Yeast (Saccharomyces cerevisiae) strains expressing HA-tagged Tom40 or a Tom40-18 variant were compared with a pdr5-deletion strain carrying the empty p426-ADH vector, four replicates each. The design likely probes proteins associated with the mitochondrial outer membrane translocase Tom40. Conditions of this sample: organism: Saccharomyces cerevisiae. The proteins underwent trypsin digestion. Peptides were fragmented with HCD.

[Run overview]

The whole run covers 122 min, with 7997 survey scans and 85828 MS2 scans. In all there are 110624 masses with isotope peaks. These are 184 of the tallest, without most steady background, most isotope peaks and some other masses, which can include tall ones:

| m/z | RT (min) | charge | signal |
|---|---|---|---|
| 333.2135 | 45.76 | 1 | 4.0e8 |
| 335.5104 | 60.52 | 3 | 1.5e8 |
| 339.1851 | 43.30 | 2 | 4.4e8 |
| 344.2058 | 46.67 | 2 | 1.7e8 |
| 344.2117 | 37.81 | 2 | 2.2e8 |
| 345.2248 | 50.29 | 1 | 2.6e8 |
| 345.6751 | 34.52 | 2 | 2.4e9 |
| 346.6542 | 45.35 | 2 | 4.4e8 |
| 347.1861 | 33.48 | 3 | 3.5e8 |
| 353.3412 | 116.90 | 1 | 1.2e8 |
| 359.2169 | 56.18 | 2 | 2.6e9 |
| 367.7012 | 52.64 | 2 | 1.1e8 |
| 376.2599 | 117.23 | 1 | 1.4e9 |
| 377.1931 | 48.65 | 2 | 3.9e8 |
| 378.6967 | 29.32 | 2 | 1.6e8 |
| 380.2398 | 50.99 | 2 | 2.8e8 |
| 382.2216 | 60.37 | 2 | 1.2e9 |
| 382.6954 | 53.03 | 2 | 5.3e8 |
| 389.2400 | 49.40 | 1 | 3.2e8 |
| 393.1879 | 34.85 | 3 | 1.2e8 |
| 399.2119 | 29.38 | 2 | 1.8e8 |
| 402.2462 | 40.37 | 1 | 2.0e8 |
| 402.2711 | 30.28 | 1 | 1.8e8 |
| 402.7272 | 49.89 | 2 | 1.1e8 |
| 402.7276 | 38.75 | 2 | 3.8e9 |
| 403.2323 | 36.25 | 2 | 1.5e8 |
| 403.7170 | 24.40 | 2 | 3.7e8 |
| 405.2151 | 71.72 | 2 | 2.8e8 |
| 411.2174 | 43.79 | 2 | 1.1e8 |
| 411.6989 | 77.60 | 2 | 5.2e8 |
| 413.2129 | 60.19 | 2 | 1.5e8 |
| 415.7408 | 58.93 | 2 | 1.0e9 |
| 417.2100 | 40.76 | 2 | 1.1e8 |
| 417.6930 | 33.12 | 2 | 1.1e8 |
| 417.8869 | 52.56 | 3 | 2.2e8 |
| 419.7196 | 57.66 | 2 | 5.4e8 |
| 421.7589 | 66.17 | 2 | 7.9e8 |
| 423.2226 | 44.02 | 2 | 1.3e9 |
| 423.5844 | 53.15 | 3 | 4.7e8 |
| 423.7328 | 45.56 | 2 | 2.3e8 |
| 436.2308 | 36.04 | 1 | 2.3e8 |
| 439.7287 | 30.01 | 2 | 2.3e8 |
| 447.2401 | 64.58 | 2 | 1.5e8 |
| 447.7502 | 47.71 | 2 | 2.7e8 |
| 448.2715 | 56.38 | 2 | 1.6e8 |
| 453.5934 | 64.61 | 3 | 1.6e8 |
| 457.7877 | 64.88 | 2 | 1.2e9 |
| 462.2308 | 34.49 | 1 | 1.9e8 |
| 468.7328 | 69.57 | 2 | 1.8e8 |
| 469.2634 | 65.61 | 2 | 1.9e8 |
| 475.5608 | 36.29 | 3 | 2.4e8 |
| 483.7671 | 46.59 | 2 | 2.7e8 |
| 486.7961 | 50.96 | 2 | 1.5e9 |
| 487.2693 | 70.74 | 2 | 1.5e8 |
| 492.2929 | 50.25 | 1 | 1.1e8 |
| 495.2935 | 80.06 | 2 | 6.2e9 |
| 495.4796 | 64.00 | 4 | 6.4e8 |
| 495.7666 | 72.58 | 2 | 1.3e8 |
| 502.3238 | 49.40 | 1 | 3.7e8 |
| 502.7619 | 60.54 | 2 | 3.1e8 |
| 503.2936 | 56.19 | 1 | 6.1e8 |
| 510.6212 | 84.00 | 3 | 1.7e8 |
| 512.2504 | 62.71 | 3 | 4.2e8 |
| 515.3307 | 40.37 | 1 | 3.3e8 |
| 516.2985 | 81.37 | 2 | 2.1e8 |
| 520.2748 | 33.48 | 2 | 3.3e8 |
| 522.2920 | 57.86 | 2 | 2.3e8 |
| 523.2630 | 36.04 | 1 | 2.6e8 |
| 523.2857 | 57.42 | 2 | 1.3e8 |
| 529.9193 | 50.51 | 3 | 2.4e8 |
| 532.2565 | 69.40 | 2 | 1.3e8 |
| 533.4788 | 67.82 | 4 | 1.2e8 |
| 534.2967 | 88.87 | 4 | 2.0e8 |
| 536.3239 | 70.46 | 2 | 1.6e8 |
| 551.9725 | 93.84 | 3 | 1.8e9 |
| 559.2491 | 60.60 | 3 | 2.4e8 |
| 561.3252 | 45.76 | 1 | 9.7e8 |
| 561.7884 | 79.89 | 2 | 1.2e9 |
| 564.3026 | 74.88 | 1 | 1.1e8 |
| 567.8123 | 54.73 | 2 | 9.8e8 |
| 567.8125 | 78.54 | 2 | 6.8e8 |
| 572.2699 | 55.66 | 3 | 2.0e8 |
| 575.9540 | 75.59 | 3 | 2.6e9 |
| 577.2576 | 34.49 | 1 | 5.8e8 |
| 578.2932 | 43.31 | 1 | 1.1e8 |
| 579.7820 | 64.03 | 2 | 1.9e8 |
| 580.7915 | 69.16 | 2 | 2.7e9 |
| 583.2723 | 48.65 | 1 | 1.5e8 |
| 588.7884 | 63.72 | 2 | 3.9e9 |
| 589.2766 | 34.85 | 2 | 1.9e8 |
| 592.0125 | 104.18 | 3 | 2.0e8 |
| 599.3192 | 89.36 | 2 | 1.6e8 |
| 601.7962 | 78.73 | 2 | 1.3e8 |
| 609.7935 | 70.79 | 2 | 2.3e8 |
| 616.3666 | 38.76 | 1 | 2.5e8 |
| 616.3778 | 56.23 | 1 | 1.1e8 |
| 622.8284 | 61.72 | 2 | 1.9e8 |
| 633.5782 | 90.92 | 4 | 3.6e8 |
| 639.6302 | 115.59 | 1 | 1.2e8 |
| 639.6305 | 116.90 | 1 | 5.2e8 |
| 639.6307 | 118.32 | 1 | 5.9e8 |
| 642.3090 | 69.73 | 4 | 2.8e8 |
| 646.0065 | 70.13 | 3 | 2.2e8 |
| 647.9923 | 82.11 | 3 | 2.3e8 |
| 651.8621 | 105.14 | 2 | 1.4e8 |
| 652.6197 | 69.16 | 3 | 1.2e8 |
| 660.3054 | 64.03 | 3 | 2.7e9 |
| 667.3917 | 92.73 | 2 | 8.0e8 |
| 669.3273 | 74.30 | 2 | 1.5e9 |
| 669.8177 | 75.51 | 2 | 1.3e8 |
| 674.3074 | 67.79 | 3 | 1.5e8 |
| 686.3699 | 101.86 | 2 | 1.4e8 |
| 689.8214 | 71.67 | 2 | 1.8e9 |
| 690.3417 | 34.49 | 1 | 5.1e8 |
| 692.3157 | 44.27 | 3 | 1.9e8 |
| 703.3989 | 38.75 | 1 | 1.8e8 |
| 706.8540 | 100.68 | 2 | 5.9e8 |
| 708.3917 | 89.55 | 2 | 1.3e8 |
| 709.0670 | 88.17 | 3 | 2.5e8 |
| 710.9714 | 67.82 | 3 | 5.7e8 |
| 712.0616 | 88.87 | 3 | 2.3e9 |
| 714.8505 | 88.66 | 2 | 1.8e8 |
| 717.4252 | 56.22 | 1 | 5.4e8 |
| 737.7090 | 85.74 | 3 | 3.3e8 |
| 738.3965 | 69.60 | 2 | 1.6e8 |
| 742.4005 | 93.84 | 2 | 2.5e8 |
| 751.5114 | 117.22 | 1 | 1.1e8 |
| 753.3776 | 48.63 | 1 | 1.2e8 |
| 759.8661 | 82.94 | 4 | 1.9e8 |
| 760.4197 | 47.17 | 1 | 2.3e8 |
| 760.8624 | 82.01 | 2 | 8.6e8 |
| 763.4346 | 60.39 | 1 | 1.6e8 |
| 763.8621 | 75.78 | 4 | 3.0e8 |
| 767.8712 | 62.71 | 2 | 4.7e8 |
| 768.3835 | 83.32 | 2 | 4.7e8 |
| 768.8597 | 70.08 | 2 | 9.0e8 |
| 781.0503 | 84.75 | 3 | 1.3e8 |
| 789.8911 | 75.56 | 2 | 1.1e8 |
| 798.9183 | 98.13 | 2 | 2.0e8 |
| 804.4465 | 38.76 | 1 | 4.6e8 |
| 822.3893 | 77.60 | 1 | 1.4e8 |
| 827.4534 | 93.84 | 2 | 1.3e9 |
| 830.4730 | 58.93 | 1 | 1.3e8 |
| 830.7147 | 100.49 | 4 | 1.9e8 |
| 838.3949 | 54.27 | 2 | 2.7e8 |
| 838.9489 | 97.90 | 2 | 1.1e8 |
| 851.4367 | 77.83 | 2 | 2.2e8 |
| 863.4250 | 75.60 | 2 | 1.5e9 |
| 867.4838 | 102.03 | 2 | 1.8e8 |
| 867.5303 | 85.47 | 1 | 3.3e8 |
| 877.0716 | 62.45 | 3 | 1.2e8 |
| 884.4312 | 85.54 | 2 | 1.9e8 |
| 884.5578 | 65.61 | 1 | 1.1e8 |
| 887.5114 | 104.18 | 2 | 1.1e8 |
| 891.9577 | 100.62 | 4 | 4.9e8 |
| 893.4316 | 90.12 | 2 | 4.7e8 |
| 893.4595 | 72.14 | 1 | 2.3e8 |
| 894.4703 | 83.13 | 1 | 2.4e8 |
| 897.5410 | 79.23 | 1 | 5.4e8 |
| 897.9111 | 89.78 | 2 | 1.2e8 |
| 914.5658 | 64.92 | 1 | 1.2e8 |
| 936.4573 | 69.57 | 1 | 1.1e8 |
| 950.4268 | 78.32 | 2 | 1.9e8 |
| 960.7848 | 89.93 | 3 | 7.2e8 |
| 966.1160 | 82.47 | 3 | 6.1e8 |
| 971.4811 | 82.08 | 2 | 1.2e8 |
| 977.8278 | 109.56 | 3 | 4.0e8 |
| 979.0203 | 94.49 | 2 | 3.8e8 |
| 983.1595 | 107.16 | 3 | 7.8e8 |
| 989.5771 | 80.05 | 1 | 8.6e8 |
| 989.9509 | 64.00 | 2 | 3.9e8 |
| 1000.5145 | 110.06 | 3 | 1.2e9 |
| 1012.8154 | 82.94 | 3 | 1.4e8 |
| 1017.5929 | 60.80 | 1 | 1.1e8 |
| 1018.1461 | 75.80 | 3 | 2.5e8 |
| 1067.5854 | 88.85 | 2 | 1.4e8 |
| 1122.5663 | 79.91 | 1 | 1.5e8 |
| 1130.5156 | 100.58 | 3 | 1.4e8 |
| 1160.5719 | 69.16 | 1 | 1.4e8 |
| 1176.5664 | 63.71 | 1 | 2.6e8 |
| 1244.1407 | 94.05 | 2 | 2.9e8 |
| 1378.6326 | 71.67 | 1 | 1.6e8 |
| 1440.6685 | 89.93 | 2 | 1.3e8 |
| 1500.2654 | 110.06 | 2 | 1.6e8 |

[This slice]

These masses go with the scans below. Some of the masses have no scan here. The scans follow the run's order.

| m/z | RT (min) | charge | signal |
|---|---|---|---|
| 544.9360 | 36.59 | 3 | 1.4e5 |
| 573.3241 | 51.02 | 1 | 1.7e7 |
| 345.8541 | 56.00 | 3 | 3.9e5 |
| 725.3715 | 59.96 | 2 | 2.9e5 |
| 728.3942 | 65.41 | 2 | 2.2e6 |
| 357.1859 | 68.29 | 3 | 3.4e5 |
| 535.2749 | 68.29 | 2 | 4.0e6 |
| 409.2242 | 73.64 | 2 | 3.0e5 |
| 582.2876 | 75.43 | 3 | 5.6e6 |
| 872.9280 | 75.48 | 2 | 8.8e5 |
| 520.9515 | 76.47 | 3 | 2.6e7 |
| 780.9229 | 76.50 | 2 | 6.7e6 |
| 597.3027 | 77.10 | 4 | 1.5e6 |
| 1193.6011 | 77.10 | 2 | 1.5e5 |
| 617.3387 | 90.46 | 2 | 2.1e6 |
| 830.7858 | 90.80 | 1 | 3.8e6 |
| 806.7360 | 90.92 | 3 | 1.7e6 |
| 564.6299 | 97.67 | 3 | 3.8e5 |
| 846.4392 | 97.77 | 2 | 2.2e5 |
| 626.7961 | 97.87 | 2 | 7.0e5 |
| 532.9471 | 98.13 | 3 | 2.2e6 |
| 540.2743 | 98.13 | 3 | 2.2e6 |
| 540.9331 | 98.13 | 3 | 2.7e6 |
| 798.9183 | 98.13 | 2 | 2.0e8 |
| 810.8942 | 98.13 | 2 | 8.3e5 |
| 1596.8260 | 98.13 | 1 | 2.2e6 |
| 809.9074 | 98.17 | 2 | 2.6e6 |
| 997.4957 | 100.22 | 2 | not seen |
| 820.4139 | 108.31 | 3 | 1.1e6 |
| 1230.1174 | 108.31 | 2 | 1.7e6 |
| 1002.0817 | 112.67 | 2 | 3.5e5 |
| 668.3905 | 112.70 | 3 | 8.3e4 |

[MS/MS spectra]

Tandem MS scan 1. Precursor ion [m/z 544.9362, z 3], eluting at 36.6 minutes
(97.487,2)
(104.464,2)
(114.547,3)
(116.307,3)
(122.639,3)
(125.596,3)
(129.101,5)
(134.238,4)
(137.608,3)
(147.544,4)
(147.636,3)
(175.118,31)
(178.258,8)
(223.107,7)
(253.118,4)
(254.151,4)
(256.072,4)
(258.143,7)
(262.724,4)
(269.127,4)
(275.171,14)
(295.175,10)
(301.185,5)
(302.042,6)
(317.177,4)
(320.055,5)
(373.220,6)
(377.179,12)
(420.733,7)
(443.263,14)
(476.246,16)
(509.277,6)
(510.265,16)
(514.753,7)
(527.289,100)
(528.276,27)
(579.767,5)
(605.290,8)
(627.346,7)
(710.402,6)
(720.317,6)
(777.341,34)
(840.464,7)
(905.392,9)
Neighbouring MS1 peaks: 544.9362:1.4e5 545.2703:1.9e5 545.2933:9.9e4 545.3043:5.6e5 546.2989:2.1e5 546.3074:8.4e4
Call: GKRPSTTQGDEVSDR, probability 99%
Fragment matches: 175.12 = y1; 377.18 = y3; 476.25 = y4; 509.28 = b5-NH3; 514.75 = b10^2; 605.29 = y5; 627.35 = b6; 710.40 = b7-H2O; 720.32 = y6; 777.34 = y7; 905.39 = y8

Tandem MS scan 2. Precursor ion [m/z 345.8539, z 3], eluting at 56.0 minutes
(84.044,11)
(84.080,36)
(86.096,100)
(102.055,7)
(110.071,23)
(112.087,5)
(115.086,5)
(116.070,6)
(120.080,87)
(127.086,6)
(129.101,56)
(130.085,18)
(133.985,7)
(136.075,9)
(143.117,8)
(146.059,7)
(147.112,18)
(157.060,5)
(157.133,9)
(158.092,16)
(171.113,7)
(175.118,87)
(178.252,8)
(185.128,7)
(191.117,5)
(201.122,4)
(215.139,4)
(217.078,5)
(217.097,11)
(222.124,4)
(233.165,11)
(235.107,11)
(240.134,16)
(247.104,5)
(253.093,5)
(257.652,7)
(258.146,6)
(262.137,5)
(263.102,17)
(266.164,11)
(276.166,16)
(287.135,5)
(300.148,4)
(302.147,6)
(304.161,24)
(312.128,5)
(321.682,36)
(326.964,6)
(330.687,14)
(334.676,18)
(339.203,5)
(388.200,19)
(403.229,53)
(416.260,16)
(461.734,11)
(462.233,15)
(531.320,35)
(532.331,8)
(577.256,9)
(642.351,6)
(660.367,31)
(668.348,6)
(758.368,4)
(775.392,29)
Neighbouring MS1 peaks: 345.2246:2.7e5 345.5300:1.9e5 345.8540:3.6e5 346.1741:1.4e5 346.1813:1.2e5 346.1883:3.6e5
Call: IFDEKVER, probability 99%
Fragment matches: 84.04 = E-H2O immonium; 84.08 = K-NH3 immonium; 86.10 = L/I immonium; 102.06 = E immonium; 112.09 = R-NH3 immonium; 120.08 = F immonium; 158.09 = y1-NH3; 175.12 = y1; 233.17 = a2; 235.11 = int(FD-CO); 240.13 = int(EK-H2O); 257.65 = y4-NH3^2; 258.15 = int(EK); 263.10 = int(FD); 266.16 = y4^2; 287.14 = y2-NH3; 304.16 = y2; 321.68 = y5-H2O^2; 330.69 = y5^2; 388.20 = y6^2; 403.23 = y3; 461.73 = y7^2; 531.32 = y4; 642.35 = y5-H2O; 660.37 = y5; 758.37 = y6-NH3; 775.39 = y6

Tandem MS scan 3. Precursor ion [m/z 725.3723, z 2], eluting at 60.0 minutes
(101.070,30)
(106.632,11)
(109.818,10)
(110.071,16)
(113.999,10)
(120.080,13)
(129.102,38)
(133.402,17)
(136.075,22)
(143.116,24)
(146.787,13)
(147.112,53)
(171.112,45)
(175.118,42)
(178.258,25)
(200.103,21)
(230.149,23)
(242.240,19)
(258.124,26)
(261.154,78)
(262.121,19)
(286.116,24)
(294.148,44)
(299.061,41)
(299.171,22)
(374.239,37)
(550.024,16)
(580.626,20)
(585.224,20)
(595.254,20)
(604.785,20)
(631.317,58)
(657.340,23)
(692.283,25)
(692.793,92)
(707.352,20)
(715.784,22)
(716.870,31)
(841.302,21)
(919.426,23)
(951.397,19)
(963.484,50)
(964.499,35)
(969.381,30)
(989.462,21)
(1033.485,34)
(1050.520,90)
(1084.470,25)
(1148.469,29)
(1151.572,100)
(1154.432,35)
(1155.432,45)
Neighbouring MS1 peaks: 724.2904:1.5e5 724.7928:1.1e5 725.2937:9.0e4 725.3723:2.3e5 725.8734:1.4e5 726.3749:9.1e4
Call: VAQTSSC[+71.0371]NTLLNK, probability 90%
Fragment matches: 101.07 = Q immonium; 129.10 = y1-H2O; 143.12 = a2; 147.11 = y1; 171.11 = b2; 261.15 = y2; 299.17 = b3; 374.24 = y3; 631.32 = y11-H2O^2; 963.48 = y8; 1033.49 = y9-NH3; 1050.52 = y9; 1151.57 = y10

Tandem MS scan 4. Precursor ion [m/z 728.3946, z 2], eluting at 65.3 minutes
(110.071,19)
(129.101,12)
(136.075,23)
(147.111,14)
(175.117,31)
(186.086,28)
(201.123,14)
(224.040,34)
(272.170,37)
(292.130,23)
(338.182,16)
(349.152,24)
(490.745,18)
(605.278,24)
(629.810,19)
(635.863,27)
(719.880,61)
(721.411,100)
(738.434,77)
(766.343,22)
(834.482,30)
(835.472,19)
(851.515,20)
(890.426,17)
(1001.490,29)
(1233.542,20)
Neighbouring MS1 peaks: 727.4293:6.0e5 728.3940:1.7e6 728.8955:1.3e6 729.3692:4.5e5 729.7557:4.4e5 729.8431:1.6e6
Call: ANYQQLPVNRPR, probability 99%
Fragment matches: 136.08 = Y immonium; 175.12 = y1; 186.09 = b2; 272.17 = y2; 292.13 = int(YQ); 349.15 = b3; 605.28 = b5; 635.86 = y10^2; 719.88 = precursor-NH3^2; 721.41 = y6-NH3; 738.43 = y6; 834.48 = y7-NH3; 851.52 = y7

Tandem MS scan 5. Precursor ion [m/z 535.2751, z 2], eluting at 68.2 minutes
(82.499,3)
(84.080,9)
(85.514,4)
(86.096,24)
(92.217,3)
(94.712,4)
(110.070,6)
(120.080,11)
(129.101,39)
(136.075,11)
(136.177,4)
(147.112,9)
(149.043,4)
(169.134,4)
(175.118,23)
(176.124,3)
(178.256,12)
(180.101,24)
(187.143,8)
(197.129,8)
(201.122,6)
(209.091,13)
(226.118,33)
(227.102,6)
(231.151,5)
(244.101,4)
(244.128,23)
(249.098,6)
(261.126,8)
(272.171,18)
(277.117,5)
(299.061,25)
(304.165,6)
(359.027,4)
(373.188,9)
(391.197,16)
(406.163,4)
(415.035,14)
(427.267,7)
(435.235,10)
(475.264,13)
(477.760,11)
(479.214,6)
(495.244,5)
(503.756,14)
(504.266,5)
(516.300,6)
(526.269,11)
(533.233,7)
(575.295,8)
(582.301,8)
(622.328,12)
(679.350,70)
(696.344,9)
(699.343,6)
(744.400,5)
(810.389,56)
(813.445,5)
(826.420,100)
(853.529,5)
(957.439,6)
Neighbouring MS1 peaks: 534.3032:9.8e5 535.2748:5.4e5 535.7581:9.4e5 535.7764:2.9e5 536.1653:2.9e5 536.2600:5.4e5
Call: DKFGFSNVR, probability 99%
Fragment matches: 84.08 = K-NH3 immonium; 120.08 = F immonium; 175.12 = y1; 226.12 = b2-H2O; 227.10 = b2-NH3; 244.13 = b2; 373.19 = b3-H2O; 391.20 = b3; 475.26 = y4; 477.76 = y8^2; 526.27 = precursor-H2O^2; 622.33 = y5; 679.35 = y6; 826.42 = y7

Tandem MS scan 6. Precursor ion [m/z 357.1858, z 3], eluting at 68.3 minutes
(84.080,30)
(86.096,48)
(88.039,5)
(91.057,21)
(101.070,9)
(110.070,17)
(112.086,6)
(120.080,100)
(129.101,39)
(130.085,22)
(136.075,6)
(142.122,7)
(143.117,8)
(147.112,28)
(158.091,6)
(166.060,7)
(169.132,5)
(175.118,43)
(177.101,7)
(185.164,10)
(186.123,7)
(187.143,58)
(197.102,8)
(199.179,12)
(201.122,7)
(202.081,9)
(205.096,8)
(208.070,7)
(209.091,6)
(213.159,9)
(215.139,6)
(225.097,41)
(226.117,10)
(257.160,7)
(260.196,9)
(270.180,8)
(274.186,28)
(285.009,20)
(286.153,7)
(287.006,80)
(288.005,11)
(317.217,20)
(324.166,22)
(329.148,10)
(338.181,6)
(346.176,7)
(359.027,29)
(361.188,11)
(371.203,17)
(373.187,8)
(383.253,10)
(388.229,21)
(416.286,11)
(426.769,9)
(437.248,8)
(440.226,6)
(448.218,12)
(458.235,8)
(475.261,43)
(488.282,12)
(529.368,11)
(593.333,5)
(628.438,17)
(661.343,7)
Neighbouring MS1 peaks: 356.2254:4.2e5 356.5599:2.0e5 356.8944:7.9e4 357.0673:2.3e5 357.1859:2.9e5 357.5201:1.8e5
Call: DKFGFSNVR, probability 99%
Fragment matches: 84.08 = K-NH3 immonium; 88.04 = a1; 112.09 = R-NH3 immonium; 120.08 = F immonium; 158.09 = y1-NH3; 175.12 = y1; 226.12 = b2-H2O; 257.16 = y2-NH3; 274.19 = y2; 371.20 = y3-NH3; 373.19 = b3-H2O; 388.23 = y3; 448.22 = b4; 458.24 = y4-NH3; 475.26 = y4; 661.34 = y6-H2O

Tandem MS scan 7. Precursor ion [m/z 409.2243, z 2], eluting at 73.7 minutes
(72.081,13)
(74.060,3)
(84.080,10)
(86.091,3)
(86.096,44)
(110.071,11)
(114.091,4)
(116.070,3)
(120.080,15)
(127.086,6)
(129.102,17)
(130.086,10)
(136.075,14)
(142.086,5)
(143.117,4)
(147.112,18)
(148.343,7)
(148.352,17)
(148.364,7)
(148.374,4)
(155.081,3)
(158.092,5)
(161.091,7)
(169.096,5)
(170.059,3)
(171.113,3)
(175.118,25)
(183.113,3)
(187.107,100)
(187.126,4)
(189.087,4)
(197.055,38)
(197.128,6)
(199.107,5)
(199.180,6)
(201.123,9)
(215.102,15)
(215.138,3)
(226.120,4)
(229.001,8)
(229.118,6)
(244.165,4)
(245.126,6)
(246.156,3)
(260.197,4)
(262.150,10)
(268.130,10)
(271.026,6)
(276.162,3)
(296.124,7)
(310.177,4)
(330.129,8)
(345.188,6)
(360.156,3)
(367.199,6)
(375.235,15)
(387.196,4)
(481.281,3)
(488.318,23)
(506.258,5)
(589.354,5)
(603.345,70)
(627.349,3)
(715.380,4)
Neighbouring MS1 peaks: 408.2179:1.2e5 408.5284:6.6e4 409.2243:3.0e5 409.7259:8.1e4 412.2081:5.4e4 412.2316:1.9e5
Call: DVDLLSR, probability 98%
Fragment matches: 72.08 = V immonium; 86.10 = L/I immonium; 158.09 = y1-NH3; 175.12 = y1; 183.11 = int(LS-H2O); 187.11 = a2; 201.12 = int(LS); 215.10 = b2; 229.12 = int(DL); 245.13 = y2-NH3; 262.15 = y2; 330.13 = b3; 375.24 = y3; 488.32 = y4; 603.35 = y5

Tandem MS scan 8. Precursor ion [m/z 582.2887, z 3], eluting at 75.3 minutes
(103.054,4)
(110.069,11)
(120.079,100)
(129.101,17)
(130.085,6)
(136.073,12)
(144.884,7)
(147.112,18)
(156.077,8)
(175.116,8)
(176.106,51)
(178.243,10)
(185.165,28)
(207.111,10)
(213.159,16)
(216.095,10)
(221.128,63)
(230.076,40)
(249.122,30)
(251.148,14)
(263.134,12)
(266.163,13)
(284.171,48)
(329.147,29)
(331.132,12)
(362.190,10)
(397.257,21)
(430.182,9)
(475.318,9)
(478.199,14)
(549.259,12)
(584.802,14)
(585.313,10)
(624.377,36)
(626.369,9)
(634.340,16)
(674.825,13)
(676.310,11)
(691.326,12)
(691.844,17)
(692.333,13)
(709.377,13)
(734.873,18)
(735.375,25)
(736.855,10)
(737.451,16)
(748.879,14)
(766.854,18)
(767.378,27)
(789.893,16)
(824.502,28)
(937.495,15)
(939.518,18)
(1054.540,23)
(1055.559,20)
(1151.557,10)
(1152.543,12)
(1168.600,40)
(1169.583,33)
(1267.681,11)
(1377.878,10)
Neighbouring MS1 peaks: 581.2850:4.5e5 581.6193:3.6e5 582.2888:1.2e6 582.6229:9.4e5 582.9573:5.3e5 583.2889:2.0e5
Call: FTNDVNDDSLNIIHK, probability 99%
Fragment matches: 110.07 = H immonium; 120.08 = F immonium; 129.10 = y1-H2O; 130.09 = y1-NH3; 147.11 = y1; 221.13 = a2; 230.08 = int(ND); 249.12 = b2; 251.15 = int(IH); 266.16 = y2-H2O; 284.17 = y2; 329.15 = int(NDV); 397.26 = y3; 478.20 = b4; 584.80 = y10^2; 624.38 = y5; 634.34 = y11^2; 691.84 = y12^2; 748.88 = y13^2; 824.50 = y7; 939.52 = y8; 1054.54 = y9; 1151.56 = y10-NH3; 1168.60 = y10; 1267.68 = y11

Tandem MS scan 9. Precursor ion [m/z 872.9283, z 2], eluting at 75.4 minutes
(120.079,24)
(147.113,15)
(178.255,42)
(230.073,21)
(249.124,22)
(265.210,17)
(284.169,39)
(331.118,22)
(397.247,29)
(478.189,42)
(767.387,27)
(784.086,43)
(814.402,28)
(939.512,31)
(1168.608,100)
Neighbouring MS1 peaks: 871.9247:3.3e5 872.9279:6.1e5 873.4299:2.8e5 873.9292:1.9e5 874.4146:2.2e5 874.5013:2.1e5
Same neutral mass as scan 8, at another charge and at about the same time. The peaks in common include that scan's b2, b4, y1, y2, y8 and y10.
Call: FTNDVNDDSLNIIHK, probability 90%
Fragment matches: 120.08 = F immonium; 147.11 = y1; 249.12 = b2; 284.17 = y2; 478.19 = b4; 939.51 = y8; 1168.61 = y10

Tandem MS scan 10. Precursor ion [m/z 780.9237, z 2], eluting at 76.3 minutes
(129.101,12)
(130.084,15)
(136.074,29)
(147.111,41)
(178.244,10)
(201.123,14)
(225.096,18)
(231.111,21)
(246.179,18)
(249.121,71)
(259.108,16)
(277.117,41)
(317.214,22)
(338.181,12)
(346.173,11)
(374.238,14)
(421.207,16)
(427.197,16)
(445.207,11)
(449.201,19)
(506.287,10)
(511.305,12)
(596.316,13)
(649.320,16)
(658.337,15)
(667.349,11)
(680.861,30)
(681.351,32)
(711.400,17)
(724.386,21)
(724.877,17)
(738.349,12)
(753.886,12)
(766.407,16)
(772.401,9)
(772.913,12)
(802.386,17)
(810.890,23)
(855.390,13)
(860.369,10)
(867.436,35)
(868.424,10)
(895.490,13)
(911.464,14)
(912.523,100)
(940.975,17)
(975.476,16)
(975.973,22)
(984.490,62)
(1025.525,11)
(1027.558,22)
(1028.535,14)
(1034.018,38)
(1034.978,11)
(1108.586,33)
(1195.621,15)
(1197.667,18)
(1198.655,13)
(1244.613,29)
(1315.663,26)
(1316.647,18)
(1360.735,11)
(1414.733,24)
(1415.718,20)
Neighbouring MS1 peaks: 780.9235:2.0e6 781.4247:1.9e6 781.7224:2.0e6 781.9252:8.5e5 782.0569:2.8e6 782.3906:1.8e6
Call: LSYGLDPNRIDAVK, probability 99%
Fragment matches: 129.10 = y1-H2O; 130.08 = y1-NH3; 136.07 = Y immonium; 147.11 = y1; 201.12 = b2; 246.18 = y2; 317.21 = y3; 346.17 = b3-H2O; 421.21 = b4; 449.20 = int(YGLD); 596.32 = int(PNRID); 649.32 = b6; 658.34 = b12^2; 667.35 = int(PNRIDA); 680.86 = y12^2; 724.39 = y13^2; 772.40 = precursor-NH3^2; 895.49 = y8-NH3; 912.52 = y8; 1027.56 = y9; 1197.67 = y11; 1244.61 = b11; 1315.66 = b12; 1360.74 = y12; 1414.73 = b13

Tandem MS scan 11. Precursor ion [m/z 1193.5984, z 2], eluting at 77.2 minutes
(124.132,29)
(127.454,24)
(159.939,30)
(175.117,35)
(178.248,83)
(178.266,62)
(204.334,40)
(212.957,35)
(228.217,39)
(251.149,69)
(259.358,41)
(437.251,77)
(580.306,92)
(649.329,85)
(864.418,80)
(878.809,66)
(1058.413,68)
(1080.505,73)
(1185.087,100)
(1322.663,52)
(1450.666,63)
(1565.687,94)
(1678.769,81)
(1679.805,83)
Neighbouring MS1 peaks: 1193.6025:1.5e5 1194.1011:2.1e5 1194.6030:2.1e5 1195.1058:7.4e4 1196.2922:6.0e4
Call: LHSELKLDELQTDNTPDYVR, probability 99%
Fragment matches: 175.12 = y1; 251.15 = b2; 437.25 = y3; 580.31 = b5; 649.33 = y5; 864.42 = y7; 1080.51 = y9; 1185.09 = precursor-NH3^2; 1450.67 = y12; 1565.69 = y13; 1678.77 = y14

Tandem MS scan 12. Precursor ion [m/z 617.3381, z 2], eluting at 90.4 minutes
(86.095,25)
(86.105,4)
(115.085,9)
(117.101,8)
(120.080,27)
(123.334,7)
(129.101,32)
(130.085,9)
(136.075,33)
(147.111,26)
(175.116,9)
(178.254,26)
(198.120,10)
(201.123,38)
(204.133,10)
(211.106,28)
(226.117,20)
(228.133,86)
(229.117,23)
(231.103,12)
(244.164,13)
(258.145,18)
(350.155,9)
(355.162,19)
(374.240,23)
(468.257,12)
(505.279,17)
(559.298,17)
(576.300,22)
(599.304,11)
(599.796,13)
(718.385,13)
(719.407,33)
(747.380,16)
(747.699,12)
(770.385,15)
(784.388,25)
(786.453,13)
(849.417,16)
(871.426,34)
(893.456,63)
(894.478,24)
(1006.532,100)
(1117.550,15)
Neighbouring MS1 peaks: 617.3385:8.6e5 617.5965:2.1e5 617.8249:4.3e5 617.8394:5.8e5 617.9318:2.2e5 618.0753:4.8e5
Call: VQLC[+71.0371]TLMNIK, probability 90%
Fragment matches: 86.10 = L/I immonium; 129.10 = y1-H2O; 130.09 = y1-NH3; 147.11 = y1; 211.11 = b2-NH3; 228.13 = b2; 374.24 = y3; 505.28 = y4; 559.30 = y9-NH3^2; 719.41 = y6; 893.46 = y7; 1006.53 = y8; 1117.55 = y9-NH3

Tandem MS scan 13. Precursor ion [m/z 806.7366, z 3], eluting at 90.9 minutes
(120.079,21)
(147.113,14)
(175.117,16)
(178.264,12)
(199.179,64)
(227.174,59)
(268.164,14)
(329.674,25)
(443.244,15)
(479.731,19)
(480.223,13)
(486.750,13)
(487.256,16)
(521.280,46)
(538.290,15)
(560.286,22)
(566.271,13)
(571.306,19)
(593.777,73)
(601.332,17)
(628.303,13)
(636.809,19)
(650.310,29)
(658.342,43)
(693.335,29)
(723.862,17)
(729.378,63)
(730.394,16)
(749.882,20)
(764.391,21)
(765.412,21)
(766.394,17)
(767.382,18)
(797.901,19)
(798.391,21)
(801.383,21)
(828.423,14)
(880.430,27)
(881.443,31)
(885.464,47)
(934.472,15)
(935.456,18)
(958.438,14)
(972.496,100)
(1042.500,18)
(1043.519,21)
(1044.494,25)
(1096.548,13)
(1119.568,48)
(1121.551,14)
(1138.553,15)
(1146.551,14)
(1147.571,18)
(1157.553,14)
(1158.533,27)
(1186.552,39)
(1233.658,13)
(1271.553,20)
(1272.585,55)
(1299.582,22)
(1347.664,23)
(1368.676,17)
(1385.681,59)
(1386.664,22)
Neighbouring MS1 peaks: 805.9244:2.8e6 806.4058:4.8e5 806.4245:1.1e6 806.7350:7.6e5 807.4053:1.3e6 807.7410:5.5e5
Call: KDNHATYQLDLFSGVAHGFAAR, probability 99%
Fragment matches: 120.08 = F immonium; 175.12 = y1; 329.67 = y6^2; 443.24 = y9^2; 479.73 = b8^2; 486.75 = y10^2; 521.28 = y5; 560.29 = y11^2; 566.27 = b5; 593.78 = b10^2; 650.31 = b11^2; 658.34 = y6; 723.86 = b12^2; 729.38 = y7; 767.38 = b13^2; 885.46 = y9; 958.44 = b8; 972.50 = y10; 1042.50 = b19-H2O^2; 1119.57 = y11; 1186.55 = b10; 1347.66 = y13

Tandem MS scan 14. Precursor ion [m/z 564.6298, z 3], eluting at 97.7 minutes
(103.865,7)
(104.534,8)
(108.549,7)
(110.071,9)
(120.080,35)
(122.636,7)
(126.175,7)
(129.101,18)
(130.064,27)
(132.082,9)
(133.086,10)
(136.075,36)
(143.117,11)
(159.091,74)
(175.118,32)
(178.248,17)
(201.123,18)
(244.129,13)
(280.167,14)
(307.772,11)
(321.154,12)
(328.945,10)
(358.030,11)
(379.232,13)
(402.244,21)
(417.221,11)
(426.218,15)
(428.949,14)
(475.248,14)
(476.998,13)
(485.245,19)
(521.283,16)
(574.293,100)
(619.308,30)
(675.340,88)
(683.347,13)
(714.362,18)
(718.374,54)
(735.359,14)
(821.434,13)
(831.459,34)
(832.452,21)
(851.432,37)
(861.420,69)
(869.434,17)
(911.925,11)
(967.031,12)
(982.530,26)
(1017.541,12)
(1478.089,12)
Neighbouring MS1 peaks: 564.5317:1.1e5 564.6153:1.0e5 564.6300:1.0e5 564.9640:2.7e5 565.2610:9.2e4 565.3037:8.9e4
Call: DKIDFVIWTGDNIR, probability 99%
Fragment matches: 120.08 = F immonium; 159.09 = W immonium; 175.12 = y1; 244.13 = b2; 402.24 = y3; 574.29 = y5; 619.31 = b5; 675.34 = y6; 718.37 = b6; 831.46 = b7; 861.42 = y7; 1017.54 = b8

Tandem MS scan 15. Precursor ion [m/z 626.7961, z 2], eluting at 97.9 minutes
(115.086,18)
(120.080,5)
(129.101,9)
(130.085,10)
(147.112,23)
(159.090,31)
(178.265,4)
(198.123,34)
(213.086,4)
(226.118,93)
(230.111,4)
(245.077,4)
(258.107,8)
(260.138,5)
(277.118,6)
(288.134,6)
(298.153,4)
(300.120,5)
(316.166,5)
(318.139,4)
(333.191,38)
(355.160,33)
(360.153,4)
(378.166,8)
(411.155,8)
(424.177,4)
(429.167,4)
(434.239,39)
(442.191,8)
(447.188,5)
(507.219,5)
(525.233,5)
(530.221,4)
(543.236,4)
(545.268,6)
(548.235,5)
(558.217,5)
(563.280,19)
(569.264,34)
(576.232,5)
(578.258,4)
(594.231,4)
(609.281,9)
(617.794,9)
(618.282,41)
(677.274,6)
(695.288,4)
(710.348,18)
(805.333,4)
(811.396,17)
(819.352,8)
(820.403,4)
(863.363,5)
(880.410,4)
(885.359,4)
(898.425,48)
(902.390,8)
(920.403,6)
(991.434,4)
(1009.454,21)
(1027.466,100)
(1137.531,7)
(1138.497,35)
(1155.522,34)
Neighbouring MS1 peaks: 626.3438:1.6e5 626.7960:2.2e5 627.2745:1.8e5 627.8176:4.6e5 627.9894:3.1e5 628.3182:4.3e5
Call: PQESTFETWK, probability 99%
Fragment matches: 120.08 = F immonium; 129.10 = y1-H2O; 130.09 = y1-NH3; 147.11 = y1; 159.09 = W immonium; 198.12 = a2; 226.12 = b2; 230.11 = int(QE-CO); 258.11 = int(QE); 260.14 = int(TW-CO); 277.12 = int(FE); 288.13 = int(TW); 316.17 = y2-NH3; 333.19 = y2; 355.16 = b3; 360.15 = int(TFE-H2O); 378.17 = int(TFE); 424.18 = b4-H2O; 434.24 = y3; 442.19 = b4; 525.23 = b5-H2O; 543.24 = b5; 545.27 = y4-H2O; 563.28 = y4; 569.26 = y9-H2O^2; 578.26 = y9^2; 617.79 = precursor-H2O^2; 618.28 = precursor-NH3^2; 710.35 = y5; 811.40 = y6; 819.35 = b7; 880.41 = y7-H2O; 898.43 = y7; 902.39 = b8-H2O; 920.40 = b8; 1009.45 = y8-H2O; 1027.47 = y8; 1137.53 = y9-H2O; 1138.50 = y9-NH3; 1155.52 = y9

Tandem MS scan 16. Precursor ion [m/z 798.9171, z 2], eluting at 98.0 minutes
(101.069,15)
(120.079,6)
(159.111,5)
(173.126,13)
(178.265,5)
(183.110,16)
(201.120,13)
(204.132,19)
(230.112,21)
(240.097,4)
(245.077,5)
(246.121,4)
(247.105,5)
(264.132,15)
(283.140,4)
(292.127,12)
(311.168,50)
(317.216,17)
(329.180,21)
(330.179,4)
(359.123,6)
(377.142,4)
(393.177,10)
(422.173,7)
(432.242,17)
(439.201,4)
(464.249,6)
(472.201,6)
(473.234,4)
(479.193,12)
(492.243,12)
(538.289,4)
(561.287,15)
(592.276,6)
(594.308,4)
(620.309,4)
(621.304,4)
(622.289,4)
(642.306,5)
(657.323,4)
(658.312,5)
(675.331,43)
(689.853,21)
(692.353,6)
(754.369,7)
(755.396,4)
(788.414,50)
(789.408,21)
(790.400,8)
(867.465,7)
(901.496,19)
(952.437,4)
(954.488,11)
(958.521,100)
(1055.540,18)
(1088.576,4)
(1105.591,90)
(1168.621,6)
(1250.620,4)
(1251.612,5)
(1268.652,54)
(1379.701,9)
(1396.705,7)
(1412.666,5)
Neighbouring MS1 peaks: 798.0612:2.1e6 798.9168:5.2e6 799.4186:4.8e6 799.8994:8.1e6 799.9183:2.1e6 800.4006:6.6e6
Call: VTQYFGLLNEDLGK, probability 99%
Fragment matches: 101.07 = Q immonium; 120.08 = F immonium; 173.13 = a2; 183.11 = b2-H2O; 201.12 = b2; 204.13 = y2; 230.11 = int(TQ); 245.08 = int(ED); 264.13 = int(QY-CO); 292.13 = int(QY); 311.17 = b3-H2O; 317.22 = y3; 329.18 = b3; 393.18 = int(TQY); 432.24 = y4; 464.25 = a4; 472.20 = int(LNED); 492.24 = b4; 561.29 = y5; 621.30 = b5-H2O; 622.29 = b5-NH3; 657.32 = y6-H2O; 658.31 = y6-NH3; 675.33 = y6; 689.85 = y12-H2O^2; 788.41 = y7; 790.40 = precursor-NH3^2; 901.50 = y8; 958.52 = y9; 1088.58 = y10-NH3; 1105.59 = y10; 1250.62 = y11-H2O; 1251.61 = y11-NH3; 1268.65 = y11; 1379.70 = y12-NH3; 1396.71 = y12

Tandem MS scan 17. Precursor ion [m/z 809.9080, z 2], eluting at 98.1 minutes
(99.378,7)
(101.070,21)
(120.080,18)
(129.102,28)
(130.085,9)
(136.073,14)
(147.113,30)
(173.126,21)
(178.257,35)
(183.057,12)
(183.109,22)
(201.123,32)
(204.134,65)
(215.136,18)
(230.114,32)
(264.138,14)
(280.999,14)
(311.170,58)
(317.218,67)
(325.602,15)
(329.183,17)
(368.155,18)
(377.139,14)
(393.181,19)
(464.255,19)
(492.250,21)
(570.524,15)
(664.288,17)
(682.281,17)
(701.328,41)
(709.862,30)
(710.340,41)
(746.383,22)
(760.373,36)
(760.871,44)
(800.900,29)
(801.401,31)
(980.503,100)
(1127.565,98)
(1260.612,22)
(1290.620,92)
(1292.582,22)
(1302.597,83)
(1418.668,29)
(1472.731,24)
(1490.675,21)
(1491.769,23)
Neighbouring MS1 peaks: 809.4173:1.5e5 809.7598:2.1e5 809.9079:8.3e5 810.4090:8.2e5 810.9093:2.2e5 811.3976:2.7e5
Compared with scan 16, the neutral mass is about 21.98 Da heavier. The peaks in common include that scan's b2, b3, b4, y2 and y3. Shifted by that mass: that scan's y9 to 980.50, y10 to 1127.57, y11 to 1290.62, y12 to 1418.67.
Call: VTQYFGLLNEDLGK plus a sodium ion in place of a proton (+21.982 Da), site not determined, probability 90%
Fragment matches: 101.07 = Q immonium; 120.08 = F immonium; 129.10 = y1-H2O; 130.09 = y1-NH3; 136.07 = Y immonium; 147.11 = y1; 173.13 = a2; 183.11 = b2-H2O; 201.12 = b2; 204.13 = y2; 230.11 = int(TQ); 311.17 = b3-H2O; 317.22 = y3; 329.18 = b3; 492.25 = b4; 701.33 = y12-NH3^2; 709.86 = y12^2; 760.37 = y13^2; 760.87 = y13^2+i; 800.90 = precursor-H2O^2; 801.40 = precursor-NH3^2; 980.50 = y9; 1127.57 = y10; 1290.62 = y11; 1302.60 = b11; 1418.67 = y12

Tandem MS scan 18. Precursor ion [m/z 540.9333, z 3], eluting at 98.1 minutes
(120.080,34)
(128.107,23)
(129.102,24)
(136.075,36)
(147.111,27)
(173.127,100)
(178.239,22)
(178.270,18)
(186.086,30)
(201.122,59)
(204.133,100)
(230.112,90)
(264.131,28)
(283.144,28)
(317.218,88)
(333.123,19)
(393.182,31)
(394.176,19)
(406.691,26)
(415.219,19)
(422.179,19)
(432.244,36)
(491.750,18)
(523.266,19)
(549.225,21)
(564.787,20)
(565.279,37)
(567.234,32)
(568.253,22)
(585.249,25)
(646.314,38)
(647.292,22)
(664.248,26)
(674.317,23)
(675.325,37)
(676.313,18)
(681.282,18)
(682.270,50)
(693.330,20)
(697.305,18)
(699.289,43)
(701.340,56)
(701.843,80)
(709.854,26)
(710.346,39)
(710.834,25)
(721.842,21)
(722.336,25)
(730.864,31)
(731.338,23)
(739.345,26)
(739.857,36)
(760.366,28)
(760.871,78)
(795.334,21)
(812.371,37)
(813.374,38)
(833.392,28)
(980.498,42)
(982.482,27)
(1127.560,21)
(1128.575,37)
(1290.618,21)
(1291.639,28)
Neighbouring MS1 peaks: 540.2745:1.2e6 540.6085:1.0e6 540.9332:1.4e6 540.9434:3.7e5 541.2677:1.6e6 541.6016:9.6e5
Relative to scan 16, this peptide measures about 23.96 Da heavier. Recurring here: scan 16's b2, y2, y3 and y4. Moved by the same mass: that scan's y5 to 585.25, y6 to 699.29, y7 to 812.37, y9 to 982.48.
Call: VTQYFGLLNEDLGK with an aluminium ion in place of three protons (+23.958 Da); the site is not settled, probability 90%
Fragment matches: 120.08 = F immonium; 129.10 = y1-H2O; 136.08 = Y immonium; 147.11 = y1; 173.13 = a2; 201.12 = b2; 204.13 = y2; 230.11 = int(TQ); 317.22 = y3; 406.69 = y7^2; 415.22 = y4-NH3; 432.24 = y4; 491.75 = y9^2; 565.28 = y10^2; 567.23 = y5-H2O; 585.25 = y5; 681.28 = y6-H2O; 682.27 = y6-NH3; 699.29 = y6; 701.84 = y12-H2O^2; 710.83 = y12^2; 795.33 = y7-NH3; 812.37 = y7; 813.37 = y7+i; 982.48 = y9

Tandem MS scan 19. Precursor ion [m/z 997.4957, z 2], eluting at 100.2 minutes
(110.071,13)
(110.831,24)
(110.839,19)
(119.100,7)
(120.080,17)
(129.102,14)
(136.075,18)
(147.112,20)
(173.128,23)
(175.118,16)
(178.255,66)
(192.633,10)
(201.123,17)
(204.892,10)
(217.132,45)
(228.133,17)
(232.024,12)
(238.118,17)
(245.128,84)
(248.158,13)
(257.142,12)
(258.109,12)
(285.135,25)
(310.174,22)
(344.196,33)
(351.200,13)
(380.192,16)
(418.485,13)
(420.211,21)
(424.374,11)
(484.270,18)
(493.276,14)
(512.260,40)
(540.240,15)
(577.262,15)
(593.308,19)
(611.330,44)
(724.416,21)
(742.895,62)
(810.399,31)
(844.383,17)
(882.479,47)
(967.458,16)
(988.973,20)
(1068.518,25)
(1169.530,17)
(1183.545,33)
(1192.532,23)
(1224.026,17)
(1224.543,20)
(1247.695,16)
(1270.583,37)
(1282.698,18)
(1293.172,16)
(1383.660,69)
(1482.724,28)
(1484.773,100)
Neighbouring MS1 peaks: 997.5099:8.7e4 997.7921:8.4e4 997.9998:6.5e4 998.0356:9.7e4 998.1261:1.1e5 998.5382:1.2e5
Call: VQFHVLSDTGFETLTGDK, probability 99%
Fragment matches: 110.07 = H immonium; 120.08 = F immonium; 129.10 = y1-H2O; 147.11 = y1; 228.13 = b2; 420.21 = y4; 512.26 = b4; 593.31 = b5-H2O; 611.33 = b5; 724.42 = b6; 810.40 = y15^2; 967.46 = y9; 988.97 = precursor-NH3^2; 1068.52 = y10; 1183.55 = y11; 1270.58 = y12; 1383.66 = y13; 1482.72 = y14

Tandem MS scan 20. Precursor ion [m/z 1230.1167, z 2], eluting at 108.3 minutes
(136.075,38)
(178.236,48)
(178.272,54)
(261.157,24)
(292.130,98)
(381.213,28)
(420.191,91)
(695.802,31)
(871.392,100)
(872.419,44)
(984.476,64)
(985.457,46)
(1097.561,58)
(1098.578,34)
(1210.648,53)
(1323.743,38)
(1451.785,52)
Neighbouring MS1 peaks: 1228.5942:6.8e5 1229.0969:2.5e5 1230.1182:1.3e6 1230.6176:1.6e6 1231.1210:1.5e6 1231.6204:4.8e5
Call: YQQLNETMGALLLLNNDFAYK, probability 90%
Fragment matches: 136.08 = Y immonium; 292.13 = b2; 381.21 = y3; 420.19 = b3; 871.39 = y7; 984.48 = y8; 1097.56 = y9; 1210.65 = y10; 1323.74 = y11; 1451.79 = y13

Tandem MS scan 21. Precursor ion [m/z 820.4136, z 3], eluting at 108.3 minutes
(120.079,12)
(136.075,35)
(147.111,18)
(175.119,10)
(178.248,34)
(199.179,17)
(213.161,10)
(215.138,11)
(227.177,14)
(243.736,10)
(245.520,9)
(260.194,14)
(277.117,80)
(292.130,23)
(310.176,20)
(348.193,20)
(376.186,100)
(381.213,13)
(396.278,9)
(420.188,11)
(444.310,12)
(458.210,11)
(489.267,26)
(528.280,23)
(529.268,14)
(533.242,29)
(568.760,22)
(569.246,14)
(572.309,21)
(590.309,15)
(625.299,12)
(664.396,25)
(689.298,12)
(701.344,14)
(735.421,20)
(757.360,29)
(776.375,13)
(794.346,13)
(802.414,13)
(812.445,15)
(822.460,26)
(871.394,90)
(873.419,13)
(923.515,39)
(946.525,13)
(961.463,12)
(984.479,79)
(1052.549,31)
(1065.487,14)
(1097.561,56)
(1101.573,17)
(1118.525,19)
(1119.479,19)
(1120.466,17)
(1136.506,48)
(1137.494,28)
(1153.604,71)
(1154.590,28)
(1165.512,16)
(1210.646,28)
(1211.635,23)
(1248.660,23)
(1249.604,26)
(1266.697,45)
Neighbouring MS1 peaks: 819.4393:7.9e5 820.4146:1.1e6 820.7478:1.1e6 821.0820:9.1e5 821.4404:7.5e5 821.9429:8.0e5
The same neutral mass as scan 20, at another charge and at about the same time. Recurring here: that scan's b2, b3, y3, y7, y8, y9 and y10.
Call: YQQLNETMGALLLLNNDFAYK, probability 99%
Fragment matches: 120.08 = F immonium; 136.08 = Y immonium; 147.11 = y1; 292.13 = b2; 310.18 = y2; 381.21 = y3; 420.19 = b3; 528.28 = y4; 625.30 = y5-H2O; 757.36 = y6; 871.39 = y7; 984.48 = y8; 1097.56 = y9; 1119.48 = b10-NH3; 1136.51 = b10; 1210.65 = y10; 1249.60 = b11

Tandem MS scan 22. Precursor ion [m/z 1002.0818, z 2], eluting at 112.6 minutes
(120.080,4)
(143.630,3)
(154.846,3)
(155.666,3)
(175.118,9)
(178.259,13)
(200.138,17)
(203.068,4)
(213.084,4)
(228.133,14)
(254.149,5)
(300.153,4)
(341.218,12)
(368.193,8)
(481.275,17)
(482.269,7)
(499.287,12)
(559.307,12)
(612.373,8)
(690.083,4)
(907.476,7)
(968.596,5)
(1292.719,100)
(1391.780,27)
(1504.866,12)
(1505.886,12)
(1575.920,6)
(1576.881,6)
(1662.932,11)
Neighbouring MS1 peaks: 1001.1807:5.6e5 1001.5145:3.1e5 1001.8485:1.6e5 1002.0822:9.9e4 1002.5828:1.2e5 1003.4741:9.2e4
Call: NILSAIVPLYTTLLNTTR, probability 90%
Fragment matches: 175.12 = y1; 200.14 = a2; 228.13 = b2; 341.22 = b3; 481.28 = b5-H2O; 482.27 = b5-NH3; 499.29 = b5; 612.37 = b6; 1292.72 = y11; 1391.78 = y12; 1504.87 = y13; 1575.92 = y14; 1662.93 = y15

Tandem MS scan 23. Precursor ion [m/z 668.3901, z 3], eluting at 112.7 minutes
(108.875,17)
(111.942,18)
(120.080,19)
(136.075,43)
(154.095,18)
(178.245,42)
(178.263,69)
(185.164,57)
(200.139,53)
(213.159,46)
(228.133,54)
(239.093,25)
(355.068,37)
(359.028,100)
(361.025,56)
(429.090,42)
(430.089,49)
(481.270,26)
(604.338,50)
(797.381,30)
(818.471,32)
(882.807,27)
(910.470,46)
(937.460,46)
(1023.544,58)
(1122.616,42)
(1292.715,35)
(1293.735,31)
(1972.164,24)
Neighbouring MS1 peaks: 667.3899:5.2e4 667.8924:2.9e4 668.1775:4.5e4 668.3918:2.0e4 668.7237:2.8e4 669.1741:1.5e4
Call: NILSAIVPLYTTLLNTTR, probability 60%
Fragment matches: 136.08 = Y immonium; 200.14 = a2; 228.13 = b2; 481.27 = b5-H2O; 604.34 = y5; 818.47 = y7; 1292.72 = y11

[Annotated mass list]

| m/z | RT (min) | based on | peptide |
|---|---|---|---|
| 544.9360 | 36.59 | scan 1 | GKRPSTTQGDEVSDR |
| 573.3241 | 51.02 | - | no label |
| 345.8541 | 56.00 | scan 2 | IFDEKVER |
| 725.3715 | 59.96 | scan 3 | VAQTSSC[+71.0371]NTLLNK |
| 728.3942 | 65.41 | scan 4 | ANYQQLPVNRPR |
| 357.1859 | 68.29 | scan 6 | DKFGFSNVR |
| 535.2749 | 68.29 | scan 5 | DKFGFSNVR |
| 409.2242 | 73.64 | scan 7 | DVDLLSR |
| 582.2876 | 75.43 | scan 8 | FTNDVNDDSLNIIHK |
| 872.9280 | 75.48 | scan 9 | FTNDVNDDSLNIIHK |
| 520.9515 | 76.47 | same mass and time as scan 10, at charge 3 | LSYGLDPNRIDAVK |
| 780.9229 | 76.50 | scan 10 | LSYGLDPNRIDAVK |
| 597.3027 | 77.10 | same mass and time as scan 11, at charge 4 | LHSELKLDELQTDNTPDYVR |
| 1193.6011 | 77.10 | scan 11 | LHSELKLDELQTDNTPDYVR |
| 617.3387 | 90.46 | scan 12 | VQLC[+71.0371]TLMNIK |
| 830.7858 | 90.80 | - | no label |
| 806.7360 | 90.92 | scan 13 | KDNHATYQLDLFSGVAHGFAAR |
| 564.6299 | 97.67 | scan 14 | DKIDFVIWTGDNIR |
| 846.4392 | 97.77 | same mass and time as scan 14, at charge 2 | DKIDFVIWTGDNIR |
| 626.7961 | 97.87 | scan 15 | PQESTFETWK |
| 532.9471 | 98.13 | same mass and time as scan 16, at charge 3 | VTQYFGLLNEDLGK |
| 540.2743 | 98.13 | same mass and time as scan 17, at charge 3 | VTQYFGLLNEDLGK, carrying a sodium ion in place of a proton (+21.982 Da) at an undetermined site |
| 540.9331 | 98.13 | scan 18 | VTQYFGLLNEDLGK + an aluminium ion in place of three protons (+23.958 Da) (site open) |
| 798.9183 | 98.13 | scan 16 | VTQYFGLLNEDLGK |
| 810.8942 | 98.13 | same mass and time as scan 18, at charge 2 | VTQYFGLLNEDLGK and an aluminium ion in place of three protons (+23.958 Da), position not fixed by the fragments |
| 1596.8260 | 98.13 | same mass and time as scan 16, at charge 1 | VTQYFGLLNEDLGK |
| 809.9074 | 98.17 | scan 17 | VTQYFGLLNEDLGK + a sodium ion in place of a proton (+21.982 Da) (site open) |
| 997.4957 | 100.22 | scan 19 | VQFHVLSDTGFETLTGDK |
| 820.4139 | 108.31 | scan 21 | YQQLNETMGALLLLNNDFAYK |
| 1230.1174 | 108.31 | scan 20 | YQQLNETMGALLLLNNDFAYK |
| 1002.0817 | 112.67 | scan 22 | NILSAIVPLYTTLLNTTR |
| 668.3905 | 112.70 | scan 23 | NILSAIVPLYTTLLNTTR (uncertain) |